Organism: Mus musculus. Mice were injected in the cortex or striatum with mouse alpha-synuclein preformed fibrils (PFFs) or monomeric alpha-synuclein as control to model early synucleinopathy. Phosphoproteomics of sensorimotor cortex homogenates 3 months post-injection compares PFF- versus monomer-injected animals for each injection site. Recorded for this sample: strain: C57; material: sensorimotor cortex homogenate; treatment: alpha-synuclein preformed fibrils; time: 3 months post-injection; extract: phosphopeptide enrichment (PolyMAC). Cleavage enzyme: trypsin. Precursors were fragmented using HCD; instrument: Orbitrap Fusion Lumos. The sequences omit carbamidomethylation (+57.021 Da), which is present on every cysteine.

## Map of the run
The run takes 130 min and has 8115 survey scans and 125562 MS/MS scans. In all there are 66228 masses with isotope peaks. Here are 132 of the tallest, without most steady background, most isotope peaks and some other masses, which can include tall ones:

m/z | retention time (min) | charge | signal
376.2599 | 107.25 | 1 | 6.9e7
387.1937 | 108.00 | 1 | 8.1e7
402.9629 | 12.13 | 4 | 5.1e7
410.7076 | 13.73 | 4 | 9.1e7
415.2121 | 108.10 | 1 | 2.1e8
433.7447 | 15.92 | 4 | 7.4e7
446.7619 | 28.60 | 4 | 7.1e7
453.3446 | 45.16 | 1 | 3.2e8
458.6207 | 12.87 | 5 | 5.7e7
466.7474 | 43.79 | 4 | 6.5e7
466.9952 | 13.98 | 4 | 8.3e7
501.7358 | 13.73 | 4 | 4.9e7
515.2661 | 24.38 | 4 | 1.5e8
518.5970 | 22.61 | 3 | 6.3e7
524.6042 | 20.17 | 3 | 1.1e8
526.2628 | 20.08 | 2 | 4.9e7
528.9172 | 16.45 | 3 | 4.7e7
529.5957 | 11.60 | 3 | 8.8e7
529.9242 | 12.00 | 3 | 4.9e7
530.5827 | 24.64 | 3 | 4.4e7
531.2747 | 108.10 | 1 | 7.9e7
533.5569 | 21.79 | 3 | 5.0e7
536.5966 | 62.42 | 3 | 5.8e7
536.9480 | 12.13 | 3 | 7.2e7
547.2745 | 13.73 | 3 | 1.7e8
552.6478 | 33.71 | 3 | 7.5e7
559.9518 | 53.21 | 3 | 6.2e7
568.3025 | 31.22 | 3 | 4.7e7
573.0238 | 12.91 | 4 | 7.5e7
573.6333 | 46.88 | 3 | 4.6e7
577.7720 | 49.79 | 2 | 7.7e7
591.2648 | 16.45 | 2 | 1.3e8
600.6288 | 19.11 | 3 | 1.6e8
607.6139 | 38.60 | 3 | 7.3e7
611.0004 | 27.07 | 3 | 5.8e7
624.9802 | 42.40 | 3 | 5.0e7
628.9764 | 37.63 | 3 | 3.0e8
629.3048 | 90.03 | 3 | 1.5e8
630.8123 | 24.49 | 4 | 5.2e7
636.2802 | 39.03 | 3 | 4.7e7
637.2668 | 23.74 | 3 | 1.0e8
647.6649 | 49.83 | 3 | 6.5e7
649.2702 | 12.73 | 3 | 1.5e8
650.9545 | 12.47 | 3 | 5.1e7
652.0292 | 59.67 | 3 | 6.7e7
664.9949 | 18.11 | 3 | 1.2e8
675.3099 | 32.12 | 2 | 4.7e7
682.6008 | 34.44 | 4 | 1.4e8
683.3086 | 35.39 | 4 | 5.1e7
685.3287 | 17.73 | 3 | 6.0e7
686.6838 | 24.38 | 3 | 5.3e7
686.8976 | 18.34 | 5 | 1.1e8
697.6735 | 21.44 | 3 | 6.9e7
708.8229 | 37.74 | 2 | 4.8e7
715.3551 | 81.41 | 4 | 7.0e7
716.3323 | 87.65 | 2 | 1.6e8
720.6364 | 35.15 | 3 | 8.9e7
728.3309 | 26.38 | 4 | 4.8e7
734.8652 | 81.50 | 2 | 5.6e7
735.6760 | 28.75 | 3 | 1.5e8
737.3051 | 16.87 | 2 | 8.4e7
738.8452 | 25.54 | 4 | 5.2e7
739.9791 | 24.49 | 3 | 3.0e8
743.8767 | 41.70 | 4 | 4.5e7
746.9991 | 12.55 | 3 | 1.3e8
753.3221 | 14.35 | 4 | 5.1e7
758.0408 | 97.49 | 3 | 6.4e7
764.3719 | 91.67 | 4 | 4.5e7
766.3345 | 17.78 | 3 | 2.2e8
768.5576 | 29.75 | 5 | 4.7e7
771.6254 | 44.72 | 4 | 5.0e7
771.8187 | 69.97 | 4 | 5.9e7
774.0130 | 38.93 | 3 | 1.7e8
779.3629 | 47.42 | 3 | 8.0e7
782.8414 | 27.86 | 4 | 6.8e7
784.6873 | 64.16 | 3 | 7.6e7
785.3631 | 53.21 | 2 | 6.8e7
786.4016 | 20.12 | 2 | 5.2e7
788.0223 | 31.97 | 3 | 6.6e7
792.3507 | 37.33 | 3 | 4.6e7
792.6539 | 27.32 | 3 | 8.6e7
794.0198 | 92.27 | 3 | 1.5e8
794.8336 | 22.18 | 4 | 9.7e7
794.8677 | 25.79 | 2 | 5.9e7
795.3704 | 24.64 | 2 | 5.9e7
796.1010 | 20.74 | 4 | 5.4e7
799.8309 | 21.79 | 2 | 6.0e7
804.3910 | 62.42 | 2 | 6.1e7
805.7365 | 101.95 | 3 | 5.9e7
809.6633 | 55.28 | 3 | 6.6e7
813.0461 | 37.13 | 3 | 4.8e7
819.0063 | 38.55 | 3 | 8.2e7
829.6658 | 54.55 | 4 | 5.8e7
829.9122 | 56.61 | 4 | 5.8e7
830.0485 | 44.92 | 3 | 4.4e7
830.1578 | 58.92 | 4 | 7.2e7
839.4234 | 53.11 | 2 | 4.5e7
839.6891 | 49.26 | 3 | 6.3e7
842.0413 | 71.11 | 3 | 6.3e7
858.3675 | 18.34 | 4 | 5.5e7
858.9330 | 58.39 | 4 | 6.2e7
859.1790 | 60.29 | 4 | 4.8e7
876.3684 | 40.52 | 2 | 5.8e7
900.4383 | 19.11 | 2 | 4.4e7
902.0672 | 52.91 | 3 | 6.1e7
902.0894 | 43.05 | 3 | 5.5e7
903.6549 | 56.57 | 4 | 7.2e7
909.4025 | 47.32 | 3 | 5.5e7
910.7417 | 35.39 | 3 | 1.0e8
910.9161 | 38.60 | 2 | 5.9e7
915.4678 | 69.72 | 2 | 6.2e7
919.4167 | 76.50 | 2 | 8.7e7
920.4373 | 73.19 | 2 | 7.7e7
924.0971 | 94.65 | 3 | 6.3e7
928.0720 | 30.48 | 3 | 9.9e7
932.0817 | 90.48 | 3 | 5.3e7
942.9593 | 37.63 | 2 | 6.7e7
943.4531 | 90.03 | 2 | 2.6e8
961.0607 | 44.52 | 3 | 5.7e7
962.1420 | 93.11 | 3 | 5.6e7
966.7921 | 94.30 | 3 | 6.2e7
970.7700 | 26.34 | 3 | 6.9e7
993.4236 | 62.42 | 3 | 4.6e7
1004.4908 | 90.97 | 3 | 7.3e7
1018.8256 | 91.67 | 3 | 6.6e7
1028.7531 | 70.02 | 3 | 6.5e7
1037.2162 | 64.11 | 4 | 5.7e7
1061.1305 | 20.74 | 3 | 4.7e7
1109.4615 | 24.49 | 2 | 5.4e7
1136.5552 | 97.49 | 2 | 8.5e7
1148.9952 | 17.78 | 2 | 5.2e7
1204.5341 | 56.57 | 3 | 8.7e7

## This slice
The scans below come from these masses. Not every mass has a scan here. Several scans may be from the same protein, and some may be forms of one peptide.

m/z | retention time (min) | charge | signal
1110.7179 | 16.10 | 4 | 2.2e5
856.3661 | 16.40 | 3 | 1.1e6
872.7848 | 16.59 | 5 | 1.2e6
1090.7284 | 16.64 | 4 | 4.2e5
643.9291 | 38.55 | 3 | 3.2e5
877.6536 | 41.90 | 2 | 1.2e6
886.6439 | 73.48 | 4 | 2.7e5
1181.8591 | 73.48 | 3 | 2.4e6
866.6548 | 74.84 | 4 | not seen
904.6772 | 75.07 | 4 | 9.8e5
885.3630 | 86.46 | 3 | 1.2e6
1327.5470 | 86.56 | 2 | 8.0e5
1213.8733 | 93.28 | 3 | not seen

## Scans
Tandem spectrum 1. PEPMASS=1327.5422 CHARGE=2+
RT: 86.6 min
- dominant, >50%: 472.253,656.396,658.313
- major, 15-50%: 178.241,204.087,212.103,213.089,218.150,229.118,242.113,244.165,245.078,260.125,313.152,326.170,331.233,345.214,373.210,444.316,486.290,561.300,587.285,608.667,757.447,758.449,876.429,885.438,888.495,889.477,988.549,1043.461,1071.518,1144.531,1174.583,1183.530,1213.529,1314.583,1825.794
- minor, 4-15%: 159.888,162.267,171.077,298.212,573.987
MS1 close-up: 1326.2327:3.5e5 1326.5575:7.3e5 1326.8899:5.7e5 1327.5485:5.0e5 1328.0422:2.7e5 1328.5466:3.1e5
Labelled peaks: 472.253 y4; 587.285 y5 +D; 658.313 y6 +A; 885.438 y8 +NI; 1071.518 y9 +W; 1314.583 y11 +DQ; 260.125 b3 +TSA; 373.210 b4 +L; 486.290 b5 +L; 171.077 b2-H2O; 242.113 b3-H2O; 345.214 a4; 298.212 int. ALL
Possible peptides:
1) TSALLFS[Phospho]S[Phospho]DEEDQWNIADSHTK | highly likely
From: WASH complex subunit 2 (Washc2, Q6PGL7)

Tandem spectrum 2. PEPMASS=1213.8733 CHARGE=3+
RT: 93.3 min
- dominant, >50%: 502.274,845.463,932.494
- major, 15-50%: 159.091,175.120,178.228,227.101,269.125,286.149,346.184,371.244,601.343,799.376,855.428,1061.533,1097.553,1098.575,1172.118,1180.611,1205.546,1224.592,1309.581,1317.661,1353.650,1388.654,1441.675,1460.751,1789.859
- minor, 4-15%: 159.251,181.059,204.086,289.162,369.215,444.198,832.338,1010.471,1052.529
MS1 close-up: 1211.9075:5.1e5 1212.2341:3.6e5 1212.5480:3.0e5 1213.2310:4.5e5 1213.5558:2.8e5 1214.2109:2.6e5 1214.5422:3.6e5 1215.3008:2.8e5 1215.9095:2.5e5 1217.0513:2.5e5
Labelled peaks: 175.120 y1 +R; 289.162 y2 +N; 346.184 y3 +G; 502.274 y5 +GV; 601.343 y6 +V; 845.463 y8 +PF; 932.494 y9 +S; 1061.533 y10 +E; 1224.592 y11 +Y; 1353.650 y12 +E; 286.149 b2 +ER; 855.428 b7; 1097.553 b9 +LE; 1789.859 b16; 269.125 b2-NH3; 1180.611 b10-H2O
Possible peptides:
1) ERPPFIDLETFNAGSDAGS[Phospho]DSEYESPFVGVGNR | about even
2) ERPPFIDLETFNAGS[Phospho]DAGSDSEYESPFVGVGNR | less likely
3) ERPPFIDLETFNAGSDAGSDS[Phospho]EYESPFVGVGNR | less likely
4) ERPPFIDLET[Phospho]FNAGSDAGSDSEYESPFVGVGNR | less likely
The peaks do not settle the modification site.
From: Zinc transporter ZIP3 (Slc39a3, Q99K24)

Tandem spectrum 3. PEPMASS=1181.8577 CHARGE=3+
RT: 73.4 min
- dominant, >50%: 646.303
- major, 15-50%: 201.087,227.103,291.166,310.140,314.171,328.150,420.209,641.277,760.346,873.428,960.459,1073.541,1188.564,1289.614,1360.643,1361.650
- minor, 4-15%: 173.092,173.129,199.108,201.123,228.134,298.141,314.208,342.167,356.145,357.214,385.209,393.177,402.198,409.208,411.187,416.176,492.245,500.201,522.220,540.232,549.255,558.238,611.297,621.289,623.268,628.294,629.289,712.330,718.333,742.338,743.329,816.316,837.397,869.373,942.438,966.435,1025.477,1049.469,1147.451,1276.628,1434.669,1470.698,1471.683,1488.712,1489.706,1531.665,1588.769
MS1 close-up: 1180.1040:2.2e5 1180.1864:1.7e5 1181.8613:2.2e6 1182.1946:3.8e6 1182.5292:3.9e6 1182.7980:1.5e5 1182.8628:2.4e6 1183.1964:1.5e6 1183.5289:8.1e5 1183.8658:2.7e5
Labelled peaks: 291.166 y3 +GSK; 420.209 y4 +E; 549.255 y5 +E; 646.303 y6 +P; 760.346 y7 +N; 873.428 y8 +L; 960.459 y9 +S; 1073.541 y10 +L; 1188.564 y11 +D; 1289.614 y12 +T; 1360.643 y13 +A; 1488.712 y14 +Q; 1531.665 y27^2; 201.087 b2 +AE; 314.171 b3 +L; 385.209 b4 +A; 611.297 b6 +PE; 942.438 b9 +TTE; 402.198 y4-H2O; 628.294 y6-H2O; 629.289 y6-NH3; 742.338 y7-H2O; 743.329 y7-NH3; 1470.698 y14-H2O; 1471.683 y14-NH3; 1025.477 b10-H3PO4; 173.092 a2; 357.214 a4; 173.129 int. TV-CO; 199.108 int. PE-CO; 201.123 int. TV; 227.103 int. PE; 228.134 int. VQ; 298.141 int. APE; 310.140 int. PET-H2O; 314.208 int. LSL; 328.150 int. PET; 356.145 int. PEE; 416.176 int. QATD; 500.201 int. PEEGS; 558.238 int. PETTE; 1361.650 y13 isotope; 1489.706 y14 isotope
Possible peptides:
1) AELAPETTET[Phospho]PVET[Phospho]PETVQATDLSLNPEEGSK | more likely than not
2) AELAPETTETPVET[Phospho]PET[Phospho]VQATDLSLNPEEGSK | less likely
The peaks do not settle the modification site.
From: Proline-rich transmembrane protein 2 (Prrt2, E9PUL5)

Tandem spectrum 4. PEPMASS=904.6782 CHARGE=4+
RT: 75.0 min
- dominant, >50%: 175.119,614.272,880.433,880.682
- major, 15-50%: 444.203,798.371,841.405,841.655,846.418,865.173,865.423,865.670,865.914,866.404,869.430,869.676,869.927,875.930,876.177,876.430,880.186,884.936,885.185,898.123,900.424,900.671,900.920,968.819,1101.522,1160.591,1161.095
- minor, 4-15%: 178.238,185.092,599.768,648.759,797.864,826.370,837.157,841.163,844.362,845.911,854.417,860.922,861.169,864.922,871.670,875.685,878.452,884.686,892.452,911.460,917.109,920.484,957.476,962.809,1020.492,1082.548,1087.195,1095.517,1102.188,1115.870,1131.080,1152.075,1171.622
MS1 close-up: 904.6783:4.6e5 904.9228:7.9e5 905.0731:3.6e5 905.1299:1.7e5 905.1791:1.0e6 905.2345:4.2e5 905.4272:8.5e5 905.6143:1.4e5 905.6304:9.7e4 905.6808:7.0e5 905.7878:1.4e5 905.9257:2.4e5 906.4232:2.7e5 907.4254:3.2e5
Labelled peaks: 175.119 y1 +R; 1171.622 y9; 1160.591 y19^2; 444.203 b3 +[Acetyl]-MNR; 844.362 b7; 648.759 b10^2 +S[Phospho]ER; 1152.075 y19-NH3^2; 614.272 b5-H2O; 599.768 b10-H3PO4^2; 880.186 parent-H3PO4^4; 900.424 parent-NH3^4; 880.433 parent-H3PO4^4 isotope; 880.682 parent-H3PO4^4 2nd isotope; 900.671 parent-NH3^4 isotope; 900.920 parent-NH3^4 2nd isotope; 1161.095 y19^2 isotope
Possible peptides:
1) [Acetyl]-MNRTSPDS[Phospho]ERPPASEPVWERPWSVEEIRR | less likely
2) [Acetyl]-MNRTS[Phospho]PDSERPPASEPVWERPWSVEEIRR | less likely
The peaks do not settle the modification site.
From: WASH complex subunit 2 (Washc2, Q6PGL7), if the peptide is right

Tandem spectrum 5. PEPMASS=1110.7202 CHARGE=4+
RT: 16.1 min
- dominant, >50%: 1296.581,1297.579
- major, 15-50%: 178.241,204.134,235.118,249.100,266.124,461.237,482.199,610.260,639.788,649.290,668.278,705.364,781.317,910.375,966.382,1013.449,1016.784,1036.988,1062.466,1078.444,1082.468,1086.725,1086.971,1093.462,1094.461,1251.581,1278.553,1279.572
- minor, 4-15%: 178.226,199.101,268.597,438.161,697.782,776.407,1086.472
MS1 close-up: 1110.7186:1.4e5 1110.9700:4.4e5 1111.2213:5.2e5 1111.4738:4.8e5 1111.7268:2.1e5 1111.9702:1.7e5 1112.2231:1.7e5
Labelled peaks: 204.134 y2 +GK; 461.237 y4 +QE; 1062.466 y9; 1296.581 y11 +PH; 266.124 b2 +HQ; 482.199 b4 +SE; 610.260 b5 +Q; 781.317 b7 +GN; 1094.461 b10 +QGQ; 639.788 y11-H2O^2; 1036.988 y19-NH3^2; 1251.581 y23-NH3^2; 249.100 b2-NH3; 235.118 int. PH; 1297.579 y11 isotope
Possible peptides:
1) HQSEQGNQGQES[Phospho]DSEAEGEDKAAGSKEHIPHTEQQDQEGK | less likely
2) HQSEQGNQGQESDSEAEGEDKAAGS[Phospho]KEHIPHTEQQDQEGK | less likely
3) HQSEQGNQGQESDS[Phospho]EAEGEDKAAGSKEHIPHTEQQDQEGK | less likely
The peaks do not settle the modification site.
From: SPARC-like protein 1 (Sparcl1, P70663), if the peptide is right

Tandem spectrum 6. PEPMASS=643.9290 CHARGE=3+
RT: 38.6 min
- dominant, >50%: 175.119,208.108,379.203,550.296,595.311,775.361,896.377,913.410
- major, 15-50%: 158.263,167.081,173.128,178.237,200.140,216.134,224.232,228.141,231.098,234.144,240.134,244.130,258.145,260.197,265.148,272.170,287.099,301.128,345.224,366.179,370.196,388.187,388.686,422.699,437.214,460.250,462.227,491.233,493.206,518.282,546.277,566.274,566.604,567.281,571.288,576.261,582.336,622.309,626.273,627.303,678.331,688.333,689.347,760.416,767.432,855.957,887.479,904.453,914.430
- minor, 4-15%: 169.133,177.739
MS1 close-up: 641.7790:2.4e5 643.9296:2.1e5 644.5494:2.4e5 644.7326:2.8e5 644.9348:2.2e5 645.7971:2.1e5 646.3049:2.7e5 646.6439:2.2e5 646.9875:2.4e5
Labelled peaks: 260.197 y2 +IK; 518.282 y4 +EE; 775.361 y6 +PC; 388.187 y6^2; 366.179 b3 +LDH; 437.214 b4 +A; 550.296 b5 +L; 422.699 y7-H3PO4^2
Possible peptides:
1) LDHALSS[Phospho]PSS[Phospho]PCEEIK | about even
2) LDHALSSPS[Phospho]S[Phospho]PCEEIK | less likely
3) LDHALS[Phospho]SPSS[Phospho]PCEEIK | less likely
4) LDHALS[Phospho]S[Phospho]PSSPCEEIK | less likely
The peaks do not settle the modification site.
From: Phytanoyl-CoA hydroxylase-interacting protein-like (Phyhipl, Q8BGT8), if the peptide is right

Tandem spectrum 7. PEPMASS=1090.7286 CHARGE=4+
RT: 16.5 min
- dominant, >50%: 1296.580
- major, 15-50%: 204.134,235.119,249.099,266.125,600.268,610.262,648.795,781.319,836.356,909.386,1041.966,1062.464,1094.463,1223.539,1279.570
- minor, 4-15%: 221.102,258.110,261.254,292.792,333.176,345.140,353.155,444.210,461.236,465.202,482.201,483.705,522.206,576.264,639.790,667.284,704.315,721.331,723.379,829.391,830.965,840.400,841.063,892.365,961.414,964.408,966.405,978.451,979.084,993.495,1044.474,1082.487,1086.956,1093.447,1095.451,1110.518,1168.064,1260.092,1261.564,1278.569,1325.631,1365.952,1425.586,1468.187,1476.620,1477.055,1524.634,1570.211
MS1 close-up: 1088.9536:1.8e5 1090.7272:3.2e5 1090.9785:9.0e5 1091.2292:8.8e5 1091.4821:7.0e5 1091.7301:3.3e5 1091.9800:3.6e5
Labelled peaks: 204.134 y2 +GK; 333.176 y3 +E; 461.236 y4 +Q; 576.264 y5 +D; 704.315 y6 +Q; 961.414 y8 +EQ; 1062.464 y9 +T; 600.268 y10^2 +H; 1296.580 y11 +P; 648.795 y11^2; 1260.092 y23^2; 840.400 y23^3; 1468.187 y27^2; 266.125 b2 +HQ; 353.155 b3 +S; 482.201 b4 +E; 610.262 b5 +Q; 667.284 b6 +G; 781.319 b7 +N; 909.386 b8 +Q; 966.405 b9 +G; 483.705 b9^2; 1094.463 b10 +Q; 1425.586 b13 +ESD; 444.210 y4-NH3; 1044.474 y9-H2O; 1278.569 y11-H2O; 1279.570 y11-NH3; 639.790 y11-H2O^2; 829.391 y14-H2O^2; 249.099 b2-NH3; 892.365 b8-NH3; 235.119 int. PH; 258.110 int. EQ; 345.140 int. QSE; 721.331 int. PHTEQQ
Possible peptides:
1) HQSEQGNQGQESDSEAEGEDKAAGSKEHIPHTEQQDQEGK | almost certain
From: SPARC-like protein 1 (Sparcl1, P70663)

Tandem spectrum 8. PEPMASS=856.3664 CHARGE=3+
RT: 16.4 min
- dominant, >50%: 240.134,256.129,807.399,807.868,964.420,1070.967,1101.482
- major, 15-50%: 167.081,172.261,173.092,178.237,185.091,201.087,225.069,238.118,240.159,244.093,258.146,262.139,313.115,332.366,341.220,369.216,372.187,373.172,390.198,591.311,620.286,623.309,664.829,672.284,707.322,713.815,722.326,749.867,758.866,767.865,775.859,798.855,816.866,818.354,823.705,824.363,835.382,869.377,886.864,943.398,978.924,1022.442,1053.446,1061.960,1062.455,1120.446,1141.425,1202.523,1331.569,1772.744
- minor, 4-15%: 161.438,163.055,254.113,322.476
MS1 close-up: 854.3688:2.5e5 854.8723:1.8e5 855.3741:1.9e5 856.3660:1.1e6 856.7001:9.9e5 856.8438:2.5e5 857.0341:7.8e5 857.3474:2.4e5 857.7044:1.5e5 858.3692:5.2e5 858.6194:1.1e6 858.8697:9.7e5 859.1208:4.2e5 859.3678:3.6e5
Labelled peaks: 262.139 y2 +DK; 390.198 y3 +Q; 620.286 y5 +TE; 707.322 y6 +S; 835.382 y7 +Q; 964.420 y8 +E; 1101.482 y9 +H; 1202.523 y10 +T; 1331.569 y11 +E; 201.087 b2 +AE; 372.187 y3-H2O; 373.172 y3-NH3; 818.354 y7-NH3; 886.864 y15-H3PO4^2; 943.398 y16-H3PO4^2; 978.924 y17-H3PO4^2; 1022.442 y18-H3PO4^2; 1070.967 y19-H3PO4^2; 173.092 a2; 823.705 parent-H3PO4^3; 238.118 int. PSA-H2O; 256.129 int. PSA; 369.216 int. PSAL
Possible peptides:
1) AEKPSALNS[Phospho]EEETHEQSTEQDK | almost certain
From: SPARC-like protein 1 (Sparcl1, P70663)

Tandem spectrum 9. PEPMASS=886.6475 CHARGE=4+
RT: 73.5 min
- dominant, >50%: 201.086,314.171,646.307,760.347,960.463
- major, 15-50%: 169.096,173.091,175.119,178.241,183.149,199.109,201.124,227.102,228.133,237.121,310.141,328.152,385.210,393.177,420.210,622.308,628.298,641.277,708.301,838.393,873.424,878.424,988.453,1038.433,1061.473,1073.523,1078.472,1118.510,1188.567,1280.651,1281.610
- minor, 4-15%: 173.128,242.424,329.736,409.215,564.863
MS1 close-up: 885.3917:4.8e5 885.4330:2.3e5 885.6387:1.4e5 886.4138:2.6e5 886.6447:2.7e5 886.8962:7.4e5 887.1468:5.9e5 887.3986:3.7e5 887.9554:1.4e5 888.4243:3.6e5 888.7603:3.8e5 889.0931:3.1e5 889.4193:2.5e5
Labelled peaks: 420.210 y4; 646.307 y6 +PE; 760.347 y7 +N; 873.424 y8 +L; 960.463 y9 +S; 1188.567 y11 +DL; 201.086 b2 +AE; 314.171 b3 +L; 385.210 b4 +A; 628.298 y6-H2O; 173.091 a2; 169.096 int. AP; 173.128 int. TV-CO; 199.109 int. PE-CO; 201.124 int. TV; 227.102 int. PE; 228.133 int. VQ; 310.141 int. PET-H2O; 328.152 int. PET
Possible peptides:
1) AELAPETTET[Phospho]PVET[Phospho]PETVQATDLSLNPEEGSK | less likely
2) AELAPET[Phospho]TET[Phospho]PVETPETVQATDLSLNPEEGSK | less likely
3) AELAPETT[Phospho]ET[Phospho]PVETPETVQATDLSLNPEEGSK | less likely
4) AELAPET[Phospho]TETPVET[Phospho]PETVQATDLSLNPEEGSK | less likely
The peaks do not settle the modification site.
From: Proline-rich transmembrane protein 2 (Prrt2, E9PUL5), if the peptide is right

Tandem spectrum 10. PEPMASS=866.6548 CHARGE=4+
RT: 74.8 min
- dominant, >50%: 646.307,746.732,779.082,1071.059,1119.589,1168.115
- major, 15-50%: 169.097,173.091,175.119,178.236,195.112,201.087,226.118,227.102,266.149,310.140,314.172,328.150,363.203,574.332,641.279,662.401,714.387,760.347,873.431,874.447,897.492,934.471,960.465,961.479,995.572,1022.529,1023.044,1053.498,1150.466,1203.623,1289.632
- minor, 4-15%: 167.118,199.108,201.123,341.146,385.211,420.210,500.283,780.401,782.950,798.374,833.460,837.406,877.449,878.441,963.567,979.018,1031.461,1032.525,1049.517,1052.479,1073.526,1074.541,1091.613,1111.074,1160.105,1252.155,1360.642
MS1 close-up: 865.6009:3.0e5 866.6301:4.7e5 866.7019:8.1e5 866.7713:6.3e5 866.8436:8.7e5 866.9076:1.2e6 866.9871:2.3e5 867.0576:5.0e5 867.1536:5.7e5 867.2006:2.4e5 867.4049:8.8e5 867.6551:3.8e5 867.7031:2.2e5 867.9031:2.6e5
Labelled peaks: 420.210 y4; 646.307 y6 +PE; 760.347 y7 +N; 873.431 y8 +L; 960.465 y9 +S; 1289.632 y12 +TDL; 201.087 b2 +AE; 314.172 b3 +L; 385.211 b4 +A; 173.091 a2; 310.140 int. PET-H2O; 328.150 int. PET; 341.146 int. NPE
Possible peptides:
1) AELAPETTET[Phospho]PVETPETVQATDLSLNPEEGSK | about even
2) AELAPETTETPVET[Phospho]PETVQATDLSLNPEEGSK | less likely
3) AELAPETT[Phospho]ETPVETPETVQATDLSLNPEEGSK | less likely
4) AELAPET[Phospho]TETPVETPETVQATDLSLNPEEGSK | less likely
The peaks do not settle the modification site.
From: Proline-rich transmembrane protein 2 (Prrt2, E9PUL5)

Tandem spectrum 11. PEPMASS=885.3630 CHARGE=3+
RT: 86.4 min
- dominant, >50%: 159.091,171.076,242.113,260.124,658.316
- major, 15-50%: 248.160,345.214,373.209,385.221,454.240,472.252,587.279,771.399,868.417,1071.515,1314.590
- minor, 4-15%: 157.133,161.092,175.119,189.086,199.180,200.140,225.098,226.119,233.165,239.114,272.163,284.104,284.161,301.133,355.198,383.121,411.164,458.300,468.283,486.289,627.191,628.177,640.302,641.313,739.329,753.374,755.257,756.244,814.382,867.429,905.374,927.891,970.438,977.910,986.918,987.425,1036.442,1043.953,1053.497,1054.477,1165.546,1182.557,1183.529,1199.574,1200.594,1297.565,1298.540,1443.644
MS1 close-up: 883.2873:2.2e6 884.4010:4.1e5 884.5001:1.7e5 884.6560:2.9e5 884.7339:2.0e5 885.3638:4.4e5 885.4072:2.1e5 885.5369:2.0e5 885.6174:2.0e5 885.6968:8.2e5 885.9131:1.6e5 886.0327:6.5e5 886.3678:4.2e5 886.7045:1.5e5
The same neutral mass as scan 1, in a different charge state and at about the same time. Recurring here: scan 1's b3, b4, b5, y4, y5, y6, y9 and y11.
Labelled peaks: 248.160 y2 +TK; 385.221 y3 +H; 472.252 y4 +S; 587.279 y5 +D; 658.316 y6 +A; 771.399 y7 +I; 1071.515 y9 +WN; 1199.574 y10 +Q; 1314.590 y11 +D; 1443.644 y12 +E; 189.086 b2 +TS; 260.124 b3 +A; 373.209 b4 +L; 486.289 b5 +L; 454.240 y4-H2O; 640.302 y6-H2O; 867.429 y8-H2O; 868.417 y8-NH3; 1053.497 y9-H2O; 1054.477 y9-NH3; 1182.557 y10-NH3; 1297.565 y11-NH3; 171.076 b2-H2O; 242.113 b3-H2O; 355.198 b4-H2O; 468.283 b5-H2O; 161.092 a2; 345.214 a4; 458.300 a5; 225.098 int. SH; 239.114 int. HT; 411.164 int. ADSH; 159.091 imm W
Possible peptides:
1) TSALLFS[Phospho]S[Phospho]DEEDQWNIADSHTK | almost certain
From: WASH complex subunit 2 (Washc2, Q6PGL7)

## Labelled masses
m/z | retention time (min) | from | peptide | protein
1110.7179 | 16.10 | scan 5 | HQSEQGNQGQES[Phospho]DSEAEGEDKAAGSKEHIPHTEQQDQEGK (only a guess) | Sparcl1, if the peptide is right
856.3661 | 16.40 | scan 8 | AEKPSALNS[Phospho]EEETHEQSTEQDK | Sparcl1
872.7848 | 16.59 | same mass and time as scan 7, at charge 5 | HQSEQGNQGQESDSEAEGEDKAAGSKEHIPHTEQQDQEGK | Sparcl1
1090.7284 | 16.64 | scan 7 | HQSEQGNQGQESDSEAEGEDKAAGSKEHIPHTEQQDQEGK | Sparcl1
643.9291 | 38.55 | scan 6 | LDHALSS[Phospho]PSS[Phospho]PCEEIK (uncertain) | Phyhipl, if the peptide is right
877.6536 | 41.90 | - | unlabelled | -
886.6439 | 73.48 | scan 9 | AELAPETTET[Phospho]PVET[Phospho]PETVQATDLSLNPEEGSK (only a guess) | Prrt2, if the peptide is right
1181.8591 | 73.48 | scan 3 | AELAPETTET[Phospho]PVET[Phospho]PETVQATDLSLNPEEGSK (site uncertain) | Prrt2
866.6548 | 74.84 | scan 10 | AELAPETTET[Phospho]PVETPETVQATDLSLNPEEGSK (site uncertain) | Prrt2
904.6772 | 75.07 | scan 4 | [Acetyl]-MNRTSPDS[Phospho]ERPPASEPVWERPWSVEEIRR (only a guess) | Washc2, if the peptide is right
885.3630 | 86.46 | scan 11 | TSALLFS[Phospho]S[Phospho]DEEDQWNIADSHTK | Washc2
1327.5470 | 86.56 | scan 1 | TSALLFS[Phospho]S[Phospho]DEEDQWNIADSHTK | Washc2
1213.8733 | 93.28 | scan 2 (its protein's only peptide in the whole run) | ERPPFIDLETFNAGSDAGS[Phospho]DSEYESPFVGVGNR (site uncertain) | Slc39a3 (rests on one peptide)

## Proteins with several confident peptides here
- Scans 7 and 8: 2 peptides of SPARC-like protein 1 (Sparcl1, P70663). These scans cover residues 62-83 and 259-298 of its 650 residues. Scan 5 may belong here too.